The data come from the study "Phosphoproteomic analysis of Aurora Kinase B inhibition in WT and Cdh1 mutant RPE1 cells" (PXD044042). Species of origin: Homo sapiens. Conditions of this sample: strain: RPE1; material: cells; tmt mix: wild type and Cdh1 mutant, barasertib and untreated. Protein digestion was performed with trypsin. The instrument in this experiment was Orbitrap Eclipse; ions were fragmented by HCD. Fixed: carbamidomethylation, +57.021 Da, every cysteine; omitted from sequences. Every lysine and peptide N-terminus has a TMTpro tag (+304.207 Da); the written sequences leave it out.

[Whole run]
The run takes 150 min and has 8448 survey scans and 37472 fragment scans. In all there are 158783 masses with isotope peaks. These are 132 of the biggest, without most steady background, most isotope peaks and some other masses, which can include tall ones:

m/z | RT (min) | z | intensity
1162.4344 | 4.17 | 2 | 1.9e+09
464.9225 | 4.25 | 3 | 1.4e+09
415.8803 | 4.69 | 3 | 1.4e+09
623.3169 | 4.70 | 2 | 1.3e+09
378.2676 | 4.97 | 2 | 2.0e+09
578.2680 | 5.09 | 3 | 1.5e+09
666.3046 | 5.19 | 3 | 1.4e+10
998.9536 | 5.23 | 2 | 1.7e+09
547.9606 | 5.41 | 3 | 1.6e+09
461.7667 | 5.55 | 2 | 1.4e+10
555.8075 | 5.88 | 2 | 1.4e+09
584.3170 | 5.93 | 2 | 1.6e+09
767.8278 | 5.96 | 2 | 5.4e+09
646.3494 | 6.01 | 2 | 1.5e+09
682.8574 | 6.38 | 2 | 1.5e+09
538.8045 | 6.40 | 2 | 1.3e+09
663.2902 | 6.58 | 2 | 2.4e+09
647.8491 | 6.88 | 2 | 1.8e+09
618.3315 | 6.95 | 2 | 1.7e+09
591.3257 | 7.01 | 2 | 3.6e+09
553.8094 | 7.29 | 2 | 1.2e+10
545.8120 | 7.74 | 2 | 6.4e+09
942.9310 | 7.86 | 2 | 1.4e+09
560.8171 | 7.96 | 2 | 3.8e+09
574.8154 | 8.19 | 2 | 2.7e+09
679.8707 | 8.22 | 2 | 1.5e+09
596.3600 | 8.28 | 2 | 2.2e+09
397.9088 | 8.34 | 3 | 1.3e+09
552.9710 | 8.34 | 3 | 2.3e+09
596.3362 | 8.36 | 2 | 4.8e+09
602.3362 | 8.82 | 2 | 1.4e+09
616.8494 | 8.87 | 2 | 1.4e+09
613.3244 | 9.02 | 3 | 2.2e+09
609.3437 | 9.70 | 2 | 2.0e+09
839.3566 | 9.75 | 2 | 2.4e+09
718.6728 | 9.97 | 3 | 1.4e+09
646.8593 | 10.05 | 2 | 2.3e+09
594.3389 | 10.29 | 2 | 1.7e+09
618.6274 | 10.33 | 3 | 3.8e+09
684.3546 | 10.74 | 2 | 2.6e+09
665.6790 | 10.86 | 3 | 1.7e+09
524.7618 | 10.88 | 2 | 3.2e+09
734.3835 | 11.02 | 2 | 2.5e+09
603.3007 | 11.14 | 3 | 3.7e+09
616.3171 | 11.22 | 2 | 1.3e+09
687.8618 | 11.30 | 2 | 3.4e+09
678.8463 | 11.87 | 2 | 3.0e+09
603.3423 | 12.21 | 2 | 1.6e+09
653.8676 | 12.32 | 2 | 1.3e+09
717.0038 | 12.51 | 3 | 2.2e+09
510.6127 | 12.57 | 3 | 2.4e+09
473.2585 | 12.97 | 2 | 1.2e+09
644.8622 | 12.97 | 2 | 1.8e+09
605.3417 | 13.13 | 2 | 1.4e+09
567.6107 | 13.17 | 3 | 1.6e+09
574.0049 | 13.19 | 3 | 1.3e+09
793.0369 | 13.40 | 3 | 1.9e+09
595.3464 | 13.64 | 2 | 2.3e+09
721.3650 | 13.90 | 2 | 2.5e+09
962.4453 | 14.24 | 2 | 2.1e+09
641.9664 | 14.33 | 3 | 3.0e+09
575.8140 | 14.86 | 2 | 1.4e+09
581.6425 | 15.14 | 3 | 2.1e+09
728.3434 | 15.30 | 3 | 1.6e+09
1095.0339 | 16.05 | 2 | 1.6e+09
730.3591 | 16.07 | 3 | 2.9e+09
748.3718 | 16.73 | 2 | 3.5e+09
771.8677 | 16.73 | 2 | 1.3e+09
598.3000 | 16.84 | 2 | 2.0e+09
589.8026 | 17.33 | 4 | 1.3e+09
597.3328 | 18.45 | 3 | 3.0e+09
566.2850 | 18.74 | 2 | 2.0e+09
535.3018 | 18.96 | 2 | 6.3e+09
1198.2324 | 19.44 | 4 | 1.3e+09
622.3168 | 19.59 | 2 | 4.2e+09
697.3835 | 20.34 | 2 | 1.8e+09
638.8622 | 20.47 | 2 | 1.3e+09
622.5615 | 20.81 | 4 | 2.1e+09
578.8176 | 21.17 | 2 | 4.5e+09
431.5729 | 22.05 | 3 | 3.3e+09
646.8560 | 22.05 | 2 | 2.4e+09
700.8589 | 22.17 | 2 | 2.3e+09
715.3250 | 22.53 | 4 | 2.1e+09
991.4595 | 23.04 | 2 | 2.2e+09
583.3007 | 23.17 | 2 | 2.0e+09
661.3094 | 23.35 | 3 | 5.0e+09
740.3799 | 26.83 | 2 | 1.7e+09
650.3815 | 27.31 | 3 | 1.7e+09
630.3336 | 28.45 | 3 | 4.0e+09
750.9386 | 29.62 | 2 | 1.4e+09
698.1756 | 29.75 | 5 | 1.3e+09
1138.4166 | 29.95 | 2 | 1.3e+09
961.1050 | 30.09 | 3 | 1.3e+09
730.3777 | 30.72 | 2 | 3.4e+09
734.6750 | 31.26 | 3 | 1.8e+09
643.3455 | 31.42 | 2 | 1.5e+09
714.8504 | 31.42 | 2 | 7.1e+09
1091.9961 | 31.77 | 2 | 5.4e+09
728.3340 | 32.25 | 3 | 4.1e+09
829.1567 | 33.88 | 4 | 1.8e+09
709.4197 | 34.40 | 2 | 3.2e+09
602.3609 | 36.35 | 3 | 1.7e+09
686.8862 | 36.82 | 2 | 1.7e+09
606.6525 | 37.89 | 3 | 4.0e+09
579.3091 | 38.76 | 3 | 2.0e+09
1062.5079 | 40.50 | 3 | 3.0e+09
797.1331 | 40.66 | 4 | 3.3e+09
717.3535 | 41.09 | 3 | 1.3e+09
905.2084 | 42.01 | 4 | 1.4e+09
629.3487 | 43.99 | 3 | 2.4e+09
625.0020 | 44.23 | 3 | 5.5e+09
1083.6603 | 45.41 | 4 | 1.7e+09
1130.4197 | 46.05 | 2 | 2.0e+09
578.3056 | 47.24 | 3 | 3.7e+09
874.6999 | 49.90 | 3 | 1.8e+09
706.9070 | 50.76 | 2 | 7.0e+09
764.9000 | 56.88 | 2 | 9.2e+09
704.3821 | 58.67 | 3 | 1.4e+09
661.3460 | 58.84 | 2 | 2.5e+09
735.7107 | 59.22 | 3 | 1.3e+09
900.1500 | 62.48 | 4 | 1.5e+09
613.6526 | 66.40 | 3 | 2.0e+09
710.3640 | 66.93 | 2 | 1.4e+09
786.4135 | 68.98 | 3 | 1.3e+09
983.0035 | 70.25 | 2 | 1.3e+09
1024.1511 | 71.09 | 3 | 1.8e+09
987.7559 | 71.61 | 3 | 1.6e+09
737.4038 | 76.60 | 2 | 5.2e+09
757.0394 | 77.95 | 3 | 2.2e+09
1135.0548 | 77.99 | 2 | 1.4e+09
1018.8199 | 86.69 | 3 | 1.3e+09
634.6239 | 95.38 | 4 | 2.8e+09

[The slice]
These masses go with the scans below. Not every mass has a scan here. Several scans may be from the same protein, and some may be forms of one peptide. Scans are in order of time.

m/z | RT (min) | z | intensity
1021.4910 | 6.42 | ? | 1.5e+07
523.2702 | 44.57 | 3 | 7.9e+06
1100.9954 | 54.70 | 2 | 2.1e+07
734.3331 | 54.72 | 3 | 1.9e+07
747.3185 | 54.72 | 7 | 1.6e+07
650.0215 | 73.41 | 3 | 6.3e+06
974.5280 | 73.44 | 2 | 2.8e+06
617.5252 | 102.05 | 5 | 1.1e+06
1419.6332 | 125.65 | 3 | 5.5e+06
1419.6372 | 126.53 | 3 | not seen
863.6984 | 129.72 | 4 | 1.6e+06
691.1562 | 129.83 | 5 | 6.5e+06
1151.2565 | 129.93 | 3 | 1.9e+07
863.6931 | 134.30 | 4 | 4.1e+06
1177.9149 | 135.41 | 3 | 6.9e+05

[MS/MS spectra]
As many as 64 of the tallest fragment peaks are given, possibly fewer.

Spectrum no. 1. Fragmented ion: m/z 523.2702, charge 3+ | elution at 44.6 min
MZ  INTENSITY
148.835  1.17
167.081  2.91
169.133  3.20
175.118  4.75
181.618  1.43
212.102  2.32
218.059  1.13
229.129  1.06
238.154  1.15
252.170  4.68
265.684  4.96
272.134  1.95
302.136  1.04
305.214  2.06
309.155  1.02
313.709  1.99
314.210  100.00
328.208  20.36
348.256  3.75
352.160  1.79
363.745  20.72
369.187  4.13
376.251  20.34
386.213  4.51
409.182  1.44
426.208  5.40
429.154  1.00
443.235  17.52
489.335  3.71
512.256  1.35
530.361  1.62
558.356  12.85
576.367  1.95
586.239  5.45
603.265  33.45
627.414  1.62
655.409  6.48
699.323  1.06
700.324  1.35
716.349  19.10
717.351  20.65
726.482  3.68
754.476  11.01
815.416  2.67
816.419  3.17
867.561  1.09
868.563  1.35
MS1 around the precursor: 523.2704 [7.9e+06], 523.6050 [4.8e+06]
Likeliest peptide: ALS(ph)PVICGPNR
Confidence: 99%
Ion assignments: [(175.12, "y1"), (212.10, "int. PN"), (218.06, "int. CG"), (272.13, "y2-NH3"), (302.14, "y5^2"), (305.21, "cleaved tag"), (348.26, "a1"), (369.19, "y3-NH3"), (376.25, "b1"), (386.21, "y3"), (426.21, "y4-NH3"), (429.15, "int. CGPN"), (443.24, "y4"), (489.34, "b2"), (558.36, "b3-H3PO4"), (586.24, "y5-NH3"), (603.27, "y5"), (655.41, "b4-H3PO4"), (699.32, "y6-NH3"), (716.35, "y6"), (754.48, "b5-H3PO4"), (815.42, "y7"), (867.56, "b6-H3PO4")]

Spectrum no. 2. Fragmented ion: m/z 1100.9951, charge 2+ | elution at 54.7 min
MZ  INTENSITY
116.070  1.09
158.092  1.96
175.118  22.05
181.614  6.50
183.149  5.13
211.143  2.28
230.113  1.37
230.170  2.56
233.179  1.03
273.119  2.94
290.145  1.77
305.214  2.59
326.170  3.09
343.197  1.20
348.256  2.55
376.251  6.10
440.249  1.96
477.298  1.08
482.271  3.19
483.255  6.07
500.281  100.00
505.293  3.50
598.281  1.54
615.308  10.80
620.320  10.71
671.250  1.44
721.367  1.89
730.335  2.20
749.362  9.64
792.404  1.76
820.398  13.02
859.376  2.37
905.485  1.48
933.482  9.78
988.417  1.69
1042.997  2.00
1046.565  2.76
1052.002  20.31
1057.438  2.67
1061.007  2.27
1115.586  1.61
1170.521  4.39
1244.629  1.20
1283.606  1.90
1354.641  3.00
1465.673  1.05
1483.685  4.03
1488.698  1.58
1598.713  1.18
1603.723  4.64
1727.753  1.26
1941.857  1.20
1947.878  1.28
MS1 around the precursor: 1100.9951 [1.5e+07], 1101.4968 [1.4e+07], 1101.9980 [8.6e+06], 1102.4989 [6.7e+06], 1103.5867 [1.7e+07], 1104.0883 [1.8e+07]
Likeliest peptide: AEDEALLS(ph)EEDDPIDR
Confidence: 99%
Ion assignments: [(158.09, "y1-NH3"), (175.12, "y1"), (183.15, "int. PI-CO"), (211.14, "int. PI"), (273.12, "y2-NH3"), (290.15, "y2"), (305.21, "cleaved tag"), (326.17, "int. DPI"), (348.26, "a1"), (376.25, "b1"), (477.30, "a2"), (482.27, "y4-H2O"), (483.26, "y4-NH3"), (500.28, "y4"), (505.29, "b2"), (598.28, "y5-NH3"), (615.31, "y5"), (620.32, "b3"), (721.37, "a4"), (730.34, "y6"), (749.36, "b4"), (792.40, "a5"), (820.40, "b5"), (859.38, "y7"), (905.49, "a6"), (933.48, "b6"), (988.42, "y8"), (1046.57, "b7"), (1052.00, "precursor-H3PO4^2"), (1057.44, "y9-H3PO4"), (1115.59, "b8-H3PO4"), (1170.52, "y10-H3PO4"), (1244.63, "b9-H3PO4"), (1283.61, "y11-H3PO4"), (1354.64, "y12-H3PO4"), (1483.69, "y13-H3PO4"), (1488.70, "b11-H3PO4"), (1598.71, "y14-H3PO4"), (1603.72, "b12-H3PO4"), (1727.75, "y15-H3PO4")]

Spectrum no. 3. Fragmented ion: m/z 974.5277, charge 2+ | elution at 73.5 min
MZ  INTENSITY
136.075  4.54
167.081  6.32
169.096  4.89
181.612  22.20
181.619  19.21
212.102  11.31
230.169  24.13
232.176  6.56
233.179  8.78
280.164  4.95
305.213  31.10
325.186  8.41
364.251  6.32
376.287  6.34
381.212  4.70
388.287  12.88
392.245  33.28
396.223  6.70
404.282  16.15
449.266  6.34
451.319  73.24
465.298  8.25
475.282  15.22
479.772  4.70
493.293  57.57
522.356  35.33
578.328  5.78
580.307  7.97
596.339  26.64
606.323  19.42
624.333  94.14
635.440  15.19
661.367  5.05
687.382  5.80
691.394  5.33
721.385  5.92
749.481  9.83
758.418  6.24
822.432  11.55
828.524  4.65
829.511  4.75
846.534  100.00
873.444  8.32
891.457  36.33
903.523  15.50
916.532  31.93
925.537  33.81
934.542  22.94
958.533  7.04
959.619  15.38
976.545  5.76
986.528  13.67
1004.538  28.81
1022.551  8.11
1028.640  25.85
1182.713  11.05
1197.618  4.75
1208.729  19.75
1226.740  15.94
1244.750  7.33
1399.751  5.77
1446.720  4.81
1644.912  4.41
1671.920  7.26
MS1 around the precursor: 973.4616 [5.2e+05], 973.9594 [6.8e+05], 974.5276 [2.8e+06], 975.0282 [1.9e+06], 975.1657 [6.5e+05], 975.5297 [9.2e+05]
Likeliest peptide: STMPTS(ph)LPNLAK
Confidence: 99%
Ion assignments: [(212.10, "int. PN"), (305.21, "cleaved tag"), (325.19, "int. LPN"), (364.25, "a1"), (392.25, "b1"), (396.22, "int. PNLA"), (451.32, "y1"), (465.30, "a2"), (475.28, "b2-H2O"), (493.29, "b2"), (522.36, "y2"), (596.34, "a3"), (606.32, "b3-H2O"), (624.33, "b3"), (635.44, "y3"), (721.39, "b4"), (749.48, "y4"), (822.43, "b5"), (829.51, "y5-NH3"), (846.53, "y5"), (891.46, "b6-H3PO4"), (925.54, "precursor-H3PO4^2"), (959.62, "y6"), (1004.54, "b7-H3PO4"), (1028.64, "y7-H3PO4"), (1226.74, "y9-H3PO4"), (1399.75, "b11-H3PO4")]

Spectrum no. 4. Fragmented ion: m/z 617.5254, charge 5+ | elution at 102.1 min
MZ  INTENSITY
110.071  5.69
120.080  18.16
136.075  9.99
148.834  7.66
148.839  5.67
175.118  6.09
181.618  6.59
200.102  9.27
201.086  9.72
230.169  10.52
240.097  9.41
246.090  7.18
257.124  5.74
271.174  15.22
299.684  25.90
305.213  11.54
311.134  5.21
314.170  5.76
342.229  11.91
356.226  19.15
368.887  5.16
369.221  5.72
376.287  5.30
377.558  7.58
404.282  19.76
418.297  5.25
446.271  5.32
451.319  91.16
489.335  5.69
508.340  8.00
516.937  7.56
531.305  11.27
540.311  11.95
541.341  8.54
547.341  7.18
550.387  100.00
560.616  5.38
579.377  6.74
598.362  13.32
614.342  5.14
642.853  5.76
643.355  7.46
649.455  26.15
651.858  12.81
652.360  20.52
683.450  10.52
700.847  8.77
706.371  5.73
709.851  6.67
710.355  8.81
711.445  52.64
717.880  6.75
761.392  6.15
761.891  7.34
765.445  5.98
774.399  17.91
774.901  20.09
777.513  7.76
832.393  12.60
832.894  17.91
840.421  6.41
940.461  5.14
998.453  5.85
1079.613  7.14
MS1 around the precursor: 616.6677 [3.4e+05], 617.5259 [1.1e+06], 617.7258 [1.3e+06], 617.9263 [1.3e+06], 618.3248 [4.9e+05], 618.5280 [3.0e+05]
Likeliest peptide: VHGLPT(ph)TSPSGMNMAELAQQVVK
Confidence: 45%
Other contenders: VHGLPTTS(ph)PSGMNMAELAQQVVK (40%); VHGLPTT(ph)SPSGMNMAELAQQVVK (10%)
The site of the modification is ambiguous.
Ion assignments for the first candidate: [(110.07, "imm(H)"), (200.10, "int. AQ"), (201.09, "int. AE"), (246.09, "int. MN"), (257.12, "int. QQ"), (271.17, "b2^2"), (299.68, "b3^2"), (305.21, "cleaved tag"), (314.17, "int. AEL"), (356.23, "b4^2"), (376.29, "a1"), (404.28, "b1"), (446.27, "b6-H3PO4^2"), (451.32, "y1"), (540.31, "b8-H3PO4^2"), (541.34, "b2"), (550.39, "y2"), (598.36, "b3"), (649.46, "y3"), (683.45, "a4"), (700.85, "b11-H2O^2"), (709.85, "b11^2"), (710.36, "b11^2 iso1"), (711.45, "b4"), (777.51, "y4"), (832.39, "b13^2"), (832.89, "b13^2 iso1"), (1079.61, "b8-H3PO4")]

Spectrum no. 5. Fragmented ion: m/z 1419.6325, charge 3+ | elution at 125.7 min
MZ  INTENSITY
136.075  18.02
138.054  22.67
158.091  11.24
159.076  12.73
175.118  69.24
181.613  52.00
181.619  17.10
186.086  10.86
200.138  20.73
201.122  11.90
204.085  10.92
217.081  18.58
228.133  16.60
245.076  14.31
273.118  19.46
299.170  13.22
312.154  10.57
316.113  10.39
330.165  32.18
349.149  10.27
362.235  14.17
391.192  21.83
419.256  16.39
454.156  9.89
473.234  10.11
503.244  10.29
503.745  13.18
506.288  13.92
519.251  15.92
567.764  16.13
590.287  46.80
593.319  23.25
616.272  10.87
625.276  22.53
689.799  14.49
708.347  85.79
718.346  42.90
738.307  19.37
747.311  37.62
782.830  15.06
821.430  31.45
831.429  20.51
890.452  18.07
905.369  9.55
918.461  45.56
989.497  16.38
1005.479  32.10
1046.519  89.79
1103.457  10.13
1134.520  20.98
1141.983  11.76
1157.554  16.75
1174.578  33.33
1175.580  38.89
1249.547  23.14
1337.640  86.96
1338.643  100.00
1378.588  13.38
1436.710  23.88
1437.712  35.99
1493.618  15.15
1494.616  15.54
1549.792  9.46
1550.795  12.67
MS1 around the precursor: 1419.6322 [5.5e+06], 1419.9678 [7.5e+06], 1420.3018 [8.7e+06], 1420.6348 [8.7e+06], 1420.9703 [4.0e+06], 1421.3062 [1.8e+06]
Likeliest peptide: GGSSDLS(ph)DEDEDAEDSSANIITDLVYQGASLQAQTDR
Confidence: 99%
Ion assignments: [(136.08, "imm(Y)"), (158.09, "y1-NH3"), (159.08, "int. SA"), (175.12, "y1"), (186.09, "int. AN"), (200.14, "int. NI-CO"), (201.12, "int. SL"), (217.08, "int. TD"), (228.13, "int. NI"), (245.08, "int. DE"), (273.12, "y2-NH3"), (299.17, "int. ANI"), (312.15, "int. ITD-H2O"), (316.11, "int. EDA"), (330.17, "int. ITD"), (349.15, "int. YQG"), (362.24, "b1"), (391.19, "y3"), (419.26, "b2"), (506.29, "b3"), (519.25, "y4"), (590.29, "y5"), (593.32, "b4"), (708.35, "b5"), (718.35, "y6"), (821.43, "b6"), (831.43, "y7"), (890.45, "b7-H3PO4"), (918.46, "y8"), (989.50, "y9"), (1005.48, "b8-H3PO4"), (1046.52, "y10"), (1103.46, "b8"), (1134.52, "b9-H3PO4"), (1157.55, "y11-NH3"), (1174.58, "y11"), (1175.58, "y11 iso1"), (1249.55, "b10-H3PO4"), (1337.64, "y12"), (1338.64, "y12 iso1"), (1378.59, "b11-H3PO4"), (1436.71, "y13"), (1437.71, "y13 iso1"), (1493.62, "b12-H3PO4"), (1494.62, "b12-H3PO4 iso1"), (1549.79, "y14"), (1550.80, "y14 iso1")]

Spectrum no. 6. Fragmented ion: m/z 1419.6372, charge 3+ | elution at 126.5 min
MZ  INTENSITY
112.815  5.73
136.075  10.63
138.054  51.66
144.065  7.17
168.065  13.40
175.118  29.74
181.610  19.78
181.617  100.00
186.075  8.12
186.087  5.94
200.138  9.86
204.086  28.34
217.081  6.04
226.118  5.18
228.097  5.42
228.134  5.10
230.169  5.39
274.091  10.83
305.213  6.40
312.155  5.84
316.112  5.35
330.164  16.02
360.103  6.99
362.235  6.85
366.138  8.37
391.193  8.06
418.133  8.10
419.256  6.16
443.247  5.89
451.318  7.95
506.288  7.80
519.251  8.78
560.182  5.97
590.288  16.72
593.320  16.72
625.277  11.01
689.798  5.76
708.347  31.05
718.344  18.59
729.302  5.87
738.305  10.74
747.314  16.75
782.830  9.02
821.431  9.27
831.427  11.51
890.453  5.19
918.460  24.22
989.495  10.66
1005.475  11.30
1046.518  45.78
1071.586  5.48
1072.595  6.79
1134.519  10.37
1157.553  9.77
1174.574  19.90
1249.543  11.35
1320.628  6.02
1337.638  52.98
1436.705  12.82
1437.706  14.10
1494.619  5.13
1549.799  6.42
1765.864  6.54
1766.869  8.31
The same precursor as scan 5. Recurring here: that scan's y7, y8, y9, y10, y11, y12, y13 and y14.
Likeliest peptide: GGSSDLS(ph)DEDEDAEDSSANIITDLVYQGASLQAQTDR
Confidence: 99%
Ion assignments: [(136.08, "imm(Y)"), (175.12, "y1"), (186.09, "int. AN"), (200.14, "int. NI-CO"), (217.08, "int. TD"), (228.13, "int. NI"), (305.21, "cleaved tag"), (312.16, "int. ITD-H2O"), (316.11, "int. EDA"), (330.16, "int. ITD"), (360.10, "int. DED"), (362.24, "b1"), (391.19, "y3"), (419.26, "b2"), (443.25, "int. IITD"), (506.29, "b3"), (519.25, "y4"), (590.29, "y5"), (593.32, "b4"), (708.35, "b5"), (718.34, "y6"), (821.43, "b6"), (831.43, "y7"), (890.45, "b7-H3PO4"), (918.46, "y8"), (989.50, "y9"), (1005.48, "b8-H3PO4"), (1046.52, "y10"), (1134.52, "b9-H3PO4"), (1157.55, "y11-NH3"), (1174.57, "y11"), (1249.54, "b10-H3PO4"), (1337.64, "y12"), (1436.71, "y13"), (1437.71, "y13 iso1"), (1549.80, "y14"), (1765.86, "y16"), (1766.87, "y16 iso1")]

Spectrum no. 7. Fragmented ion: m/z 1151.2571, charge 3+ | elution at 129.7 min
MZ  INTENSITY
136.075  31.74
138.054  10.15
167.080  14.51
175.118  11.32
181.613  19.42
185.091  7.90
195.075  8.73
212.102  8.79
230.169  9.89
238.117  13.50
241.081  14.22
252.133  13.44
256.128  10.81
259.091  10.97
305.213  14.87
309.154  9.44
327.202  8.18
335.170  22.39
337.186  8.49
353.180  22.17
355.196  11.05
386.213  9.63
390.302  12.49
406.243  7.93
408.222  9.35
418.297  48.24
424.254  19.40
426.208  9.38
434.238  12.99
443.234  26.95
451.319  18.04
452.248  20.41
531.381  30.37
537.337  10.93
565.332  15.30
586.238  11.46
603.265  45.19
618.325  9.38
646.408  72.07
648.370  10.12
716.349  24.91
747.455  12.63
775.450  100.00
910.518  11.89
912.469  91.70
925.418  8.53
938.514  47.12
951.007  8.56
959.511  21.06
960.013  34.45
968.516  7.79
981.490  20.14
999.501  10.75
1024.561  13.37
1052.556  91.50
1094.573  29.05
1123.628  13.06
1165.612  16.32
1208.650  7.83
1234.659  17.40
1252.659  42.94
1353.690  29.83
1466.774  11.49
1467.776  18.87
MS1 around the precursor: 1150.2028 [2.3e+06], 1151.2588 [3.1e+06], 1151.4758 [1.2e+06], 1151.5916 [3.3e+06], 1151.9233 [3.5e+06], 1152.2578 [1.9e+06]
Compared with scan 1, this peptide measures about 1883.96 Da heavier. Shared peaks include that scan's y1, y3, y4, y5 and y6.
Likeliest peptide: LLDEYNVTPSPPGTVLTSALS(ph)PVICGPNR
Confidence: 99%
Ion assignments: [(136.08, "imm(Y)"), (167.08, "int. PS-H2O"), (175.12, "y1"), (185.09, "int. PS"), (212.10, "int. PN"), (238.12, "int. PGT-H2O"), (252.13, "int. PPG"), (256.13, "int. PGT"), (305.21, "cleaved tag"), (353.18, "int. PPGT"), (355.20, "int. PGTV"), (386.21, "y3"), (390.30, "a1"), (418.30, "b1"), (426.21, "y4-NH3"), (443.23, "y4"), (452.25, "int. PPGTV"), (531.38, "b2"), (565.33, "int. PPGTVL"), (586.24, "y5-NH3"), (603.27, "y5"), (646.41, "b3"), (716.35, "y6"), (747.46, "a4"), (775.45, "b4"), (910.52, "a5"), (912.47, "y8"), (938.51, "b5"), (959.51, "y19-H3PO4^2"), (960.01, "y19-H3PO4^2 iso1"), (981.49, "y9-H3PO4"), (999.50, "y19-H2O^2"), (1024.56, "a6"), (1052.56, "b6"), (1094.57, "y10-H3PO4"), (1165.61, "y11-H3PO4"), (1234.66, "b8-H2O"), (1252.66, "b8"), (1353.69, "y13-H3PO4"), (1466.77, "y14-H3PO4"), (1467.78, "y14-H3PO4 iso1")]

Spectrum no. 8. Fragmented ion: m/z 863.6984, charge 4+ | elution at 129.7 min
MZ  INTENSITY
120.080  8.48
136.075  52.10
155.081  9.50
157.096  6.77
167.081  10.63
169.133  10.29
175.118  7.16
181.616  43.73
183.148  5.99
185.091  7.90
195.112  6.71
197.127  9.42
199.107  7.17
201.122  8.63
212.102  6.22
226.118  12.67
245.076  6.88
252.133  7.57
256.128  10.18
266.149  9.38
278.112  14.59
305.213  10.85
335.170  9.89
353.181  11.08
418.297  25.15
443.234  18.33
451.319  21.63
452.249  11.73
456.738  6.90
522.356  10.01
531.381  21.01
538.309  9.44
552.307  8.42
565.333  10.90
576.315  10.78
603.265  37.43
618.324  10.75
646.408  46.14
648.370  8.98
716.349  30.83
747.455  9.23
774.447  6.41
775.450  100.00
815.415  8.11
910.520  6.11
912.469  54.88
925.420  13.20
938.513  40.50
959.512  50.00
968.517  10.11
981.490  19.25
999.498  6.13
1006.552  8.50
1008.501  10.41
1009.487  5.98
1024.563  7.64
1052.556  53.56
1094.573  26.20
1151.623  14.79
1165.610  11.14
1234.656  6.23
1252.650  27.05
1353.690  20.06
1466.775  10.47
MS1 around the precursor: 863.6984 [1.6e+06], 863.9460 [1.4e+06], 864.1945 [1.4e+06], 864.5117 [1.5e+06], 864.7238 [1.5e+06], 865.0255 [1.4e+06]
Same neutral mass as scan 7, at another charge and at about the same time. Shared peaks include scan 7's b4, b5, b6, y1, y4, y5, y6 and y8.
Likeliest peptide: LLDEYNVTPSPPGTVLTSALS(ph)PVICGPNR
Confidence: 90%
Ion assignments: [(136.08, "imm(Y)"), (155.08, "int. PG"), (157.10, "int. PS-CO"), (167.08, "int. PS-H2O"), (169.13, "int. PV-CO"), (175.12, "y1"), (185.09, "int. PS"), (195.11, "int. PP"), (197.13, "int. PV"), (199.11, "int. TP"), (201.12, "int. VT"), (212.10, "int. PN"), (245.08, "int. DE"), (252.13, "int. PPG"), (256.13, "int. PGT"), (278.11, "int. YN"), (305.21, "cleaved tag"), (353.18, "int. PPGT"), (418.30, "b1"), (443.23, "y4"), (452.25, "int. PPGTV"), (456.74, "y8^2"), (531.38, "b2"), (565.33, "int. PPGTVL"), (603.27, "y5"), (646.41, "b3"), (716.35, "y6"), (747.46, "a4"), (775.45, "b4"), (815.42, "y7"), (910.52, "a5"), (912.47, "y8"), (938.51, "b5"), (959.51, "y19-H3PO4^2"), (981.49, "y9-H3PO4"), (999.50, "y19-H2O^2"), (1008.50, "y19^2"), (1024.56, "a6"), (1052.56, "b6"), (1094.57, "y10-H3PO4"), (1151.62, "b7"), (1165.61, "y11-H3PO4"), (1234.66, "b8-H2O"), (1353.69, "y13-H3PO4"), (1466.78, "y14-H3PO4")]

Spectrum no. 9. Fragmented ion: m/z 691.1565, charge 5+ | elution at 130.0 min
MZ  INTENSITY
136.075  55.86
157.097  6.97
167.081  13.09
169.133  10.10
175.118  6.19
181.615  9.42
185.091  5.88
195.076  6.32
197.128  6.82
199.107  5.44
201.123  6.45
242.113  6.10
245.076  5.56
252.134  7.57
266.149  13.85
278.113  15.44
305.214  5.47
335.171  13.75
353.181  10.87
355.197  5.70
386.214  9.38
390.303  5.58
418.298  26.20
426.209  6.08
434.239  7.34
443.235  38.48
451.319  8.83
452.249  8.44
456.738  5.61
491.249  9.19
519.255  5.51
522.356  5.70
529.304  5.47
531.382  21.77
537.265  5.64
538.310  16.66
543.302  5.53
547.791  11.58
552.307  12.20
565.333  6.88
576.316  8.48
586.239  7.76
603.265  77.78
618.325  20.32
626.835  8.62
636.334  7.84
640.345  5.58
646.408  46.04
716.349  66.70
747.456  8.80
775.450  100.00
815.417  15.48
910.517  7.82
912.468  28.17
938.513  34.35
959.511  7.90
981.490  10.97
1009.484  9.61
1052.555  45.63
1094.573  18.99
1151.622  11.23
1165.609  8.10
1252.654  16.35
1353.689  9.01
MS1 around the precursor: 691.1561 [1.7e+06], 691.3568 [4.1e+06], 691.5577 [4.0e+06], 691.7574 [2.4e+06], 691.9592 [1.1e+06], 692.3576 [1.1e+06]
The same neutral mass as scan 7, in a different charge state and at about the same time. Recurring here: that scan's b5, b6, y1, y3, y4, y5, y6 and y8.
Likeliest peptide: LLDEYNVTPSPPGTVLTSALS(ph)PVICGPNR
Confidence: 99%
Ion assignments: [(136.08, "imm(Y)"), (157.10, "int. PS-CO"), (167.08, "int. PS-H2O"), (169.13, "int. PV-CO"), (175.12, "y1"), (185.09, "int. PS"), (197.13, "int. PV"), (199.11, "int. TP"), (201.12, "int. VT"), (245.08, "int. DE"), (252.13, "int. PPG"), (278.11, "int. YN"), (305.21, "cleaved tag"), (353.18, "int. PPGT"), (355.20, "int. PGTV"), (386.21, "y3"), (390.30, "a1"), (418.30, "b1"), (426.21, "y4-NH3"), (443.24, "y4"), (452.25, "int. PPGTV"), (456.74, "y8^2"), (491.25, "y9-H3PO4^2"), (531.38, "b2"), (537.27, "int. PSPPGT"), (547.79, "y10-H3PO4^2"), (565.33, "int. PPGTVL"), (586.24, "y5-NH3"), (603.27, "y5"), (646.41, "b3"), (716.35, "y6"), (747.46, "a4"), (775.45, "b4"), (815.42, "y7"), (910.52, "a5"), (912.47, "y8"), (938.51, "b5"), (959.51, "y19-H3PO4^2"), (981.49, "y9-H3PO4"), (1052.56, "b6"), (1094.57, "y10-H3PO4"), (1151.62, "b7"), (1165.61, "y11-H3PO4"), (1353.69, "y13-H3PO4")]

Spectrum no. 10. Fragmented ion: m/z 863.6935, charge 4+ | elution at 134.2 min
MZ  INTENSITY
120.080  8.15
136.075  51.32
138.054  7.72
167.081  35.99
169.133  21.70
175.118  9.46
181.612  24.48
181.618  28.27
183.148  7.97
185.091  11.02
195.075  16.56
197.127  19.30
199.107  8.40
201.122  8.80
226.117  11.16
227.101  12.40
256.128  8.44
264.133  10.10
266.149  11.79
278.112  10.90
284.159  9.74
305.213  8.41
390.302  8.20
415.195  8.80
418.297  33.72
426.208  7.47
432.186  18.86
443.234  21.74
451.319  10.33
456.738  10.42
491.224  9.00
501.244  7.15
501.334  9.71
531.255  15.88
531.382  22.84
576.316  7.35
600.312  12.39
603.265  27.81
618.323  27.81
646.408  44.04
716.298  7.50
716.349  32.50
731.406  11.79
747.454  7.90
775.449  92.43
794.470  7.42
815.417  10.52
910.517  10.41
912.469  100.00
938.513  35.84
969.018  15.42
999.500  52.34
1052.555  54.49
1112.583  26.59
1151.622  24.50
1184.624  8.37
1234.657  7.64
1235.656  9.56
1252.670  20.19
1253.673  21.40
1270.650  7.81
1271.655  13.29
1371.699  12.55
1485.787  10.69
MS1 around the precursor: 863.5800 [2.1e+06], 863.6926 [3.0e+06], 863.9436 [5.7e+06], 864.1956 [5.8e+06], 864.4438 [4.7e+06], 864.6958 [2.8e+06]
The same neutral mass as scan 9, in a different charge state, but 4 min later. A modification may sit on another residue here, which would move the fragments between the two sites. Recurring here: scan 9's b7, y1, y4, y5, y6, y7, y8 and y8^2.
Likeliest peptide: LLDEYNVTPS(ph)PPGTVLTSALSPVICGPNR
Confidence: 90%
Other contenders: LLDEYNVTPSPPGT(ph)VLTSALSPVICGPNR (10%)
The site of the modification is ambiguous.
Ion assignments for the first candidate: [(136.08, "imm(Y)"), (167.08, "int. SP-H2O"), (169.13, "int. PV-CO"), (175.12, "y1"), (185.09, "int. SP"), (197.13, "int. PV"), (199.11, "int. TP"), (201.12, "int. VT"), (256.13, "int. PGT"), (266.15, "int. SPV-H2O"), (278.11, "int. YN"), (284.16, "int. SPV"), (305.21, "cleaved tag"), (390.30, "a1"), (418.30, "b1"), (426.21, "y4-NH3"), (443.23, "y4"), (456.74, "y8^2"), (531.38, "b2"), (603.27, "y5"), (646.41, "b3"), (716.35, "y6"), (747.45, "a4"), (775.45, "b4"), (815.42, "y7"), (910.52, "a5"), (912.47, "y8"), (938.51, "b5"), (999.50, "y9"), (1052.56, "b6"), (1112.58, "y10"), (1151.62, "b7"), (1234.66, "b8-H2O"), (1235.66, "b8-H2O iso1"), (1252.67, "b8"), (1253.67, "b8 iso1"), (1270.65, "y12"), (1371.70, "y13")]

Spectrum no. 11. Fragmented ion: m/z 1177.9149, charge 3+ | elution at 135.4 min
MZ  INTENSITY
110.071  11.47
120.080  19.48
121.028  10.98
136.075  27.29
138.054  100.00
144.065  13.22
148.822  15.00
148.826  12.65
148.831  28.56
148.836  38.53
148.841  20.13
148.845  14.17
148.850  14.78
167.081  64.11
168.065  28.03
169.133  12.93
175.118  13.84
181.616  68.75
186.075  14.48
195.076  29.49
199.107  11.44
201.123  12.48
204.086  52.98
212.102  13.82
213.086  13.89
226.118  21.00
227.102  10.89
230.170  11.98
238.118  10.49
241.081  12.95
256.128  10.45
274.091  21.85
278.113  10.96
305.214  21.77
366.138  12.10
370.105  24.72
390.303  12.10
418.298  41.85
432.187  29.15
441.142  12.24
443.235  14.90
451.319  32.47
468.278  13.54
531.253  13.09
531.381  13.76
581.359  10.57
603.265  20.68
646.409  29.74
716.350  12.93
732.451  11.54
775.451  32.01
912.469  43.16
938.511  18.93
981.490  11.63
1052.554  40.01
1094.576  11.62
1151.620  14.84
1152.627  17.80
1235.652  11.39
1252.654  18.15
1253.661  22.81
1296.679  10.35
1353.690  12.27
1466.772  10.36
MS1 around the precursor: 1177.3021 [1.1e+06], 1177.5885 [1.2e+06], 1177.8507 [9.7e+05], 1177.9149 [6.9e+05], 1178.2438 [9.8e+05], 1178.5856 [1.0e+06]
Compared with scan 8, the neutral mass is about 79.96 Da heavier. Recurring here: that scan's b5, b6, b7, y1, y4, y5, y6 and y8.
Likeliest peptide: LLDEYNVTPS(ph)PPGTVLTSALS(ph)PVICGPNR
Confidence: 65%
Other contenders: LLDEYNVT(ph)PSPPGTVLTSALS(ph)PVICGPNR (25%); LLDEYNVTPSPPGT(ph)VLTSALS(ph)PVICGPNR (5%)
The site of the modification is ambiguous.
Ion assignments for the first candidate: [(136.08, "imm(Y)"), (175.12, "y1"), (238.12, "int. PGT-H2O"), (256.13, "int. PGT"), (305.21, "cleaved tag"), (390.30, "a1"), (418.30, "b1"), (443.24, "y4"), (468.28, "int. PGTVL"), (531.38, "b2"), (603.27, "y5"), (646.41, "b3"), (716.35, "y6"), (775.45, "b4"), (912.47, "y8"), (938.51, "b5"), (981.49, "y9-H3PO4"), (1052.55, "b6"), (1094.58, "y10-H3PO4"), (1151.62, "b7"), (1152.63, "b7 iso1"), (1235.65, "b8-NH3"), (1353.69, "y13-H3PO4"), (1466.77, "y14-H3PO4")]

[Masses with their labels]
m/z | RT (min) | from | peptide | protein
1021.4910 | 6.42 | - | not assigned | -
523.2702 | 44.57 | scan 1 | ALS(ph)PVICGPNR | NOTCH2
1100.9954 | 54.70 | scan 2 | AEDEALLS(ph)EEDDPIDR | NOTCH2
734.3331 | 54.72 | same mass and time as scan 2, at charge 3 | AEDEALLS(ph)EEDDPIDR | NOTCH2
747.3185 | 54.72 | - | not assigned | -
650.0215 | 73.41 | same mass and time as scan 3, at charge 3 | STMPTS(ph)LPNLAK | NOTCH2
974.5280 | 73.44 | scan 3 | STMPTS(ph)LPNLAK | NOTCH2
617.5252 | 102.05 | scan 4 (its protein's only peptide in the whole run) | VHGLPT(ph)TSPSGMNMAELAQQVVK (site uncertain) | TFEB (rests on one peptide)
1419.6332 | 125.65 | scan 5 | GGSSDLS(ph)DEDEDAEDSSANIITDLVYQGASLQAQTDR | NOTCH2
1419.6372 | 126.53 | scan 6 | GGSSDLS(ph)DEDEDAEDSSANIITDLVYQGASLQAQTDR | NOTCH2
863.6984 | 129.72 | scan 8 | LLDEYNVTPSPPGTVLTSALS(ph)PVICGPNR | NOTCH2
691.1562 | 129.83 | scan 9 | LLDEYNVTPSPPGTVLTSALS(ph)PVICGPNR | NOTCH2
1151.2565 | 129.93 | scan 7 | LLDEYNVTPSPPGTVLTSALS(ph)PVICGPNR | NOTCH2
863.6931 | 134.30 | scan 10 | LLDEYNVTPS(ph)PPGTVLTSALSPVICGPNR (site uncertain) | NOTCH2
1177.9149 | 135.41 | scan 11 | LLDEYNVTPS(ph)PPGTVLTSALS(ph)PVICGPNR (site uncertain) | NOTCH2

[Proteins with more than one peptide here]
- Scans 1, 2, 3, 5, 6, 7, 8, 9, 10 and 11: 5 peptides of Neurogenic locus notch homolog protein 2 (NOTCH2, Q04721). These scans cover residues 1771-1786, 1839-1875, 2061-2089 and 2110-2121 of its 2471 residues.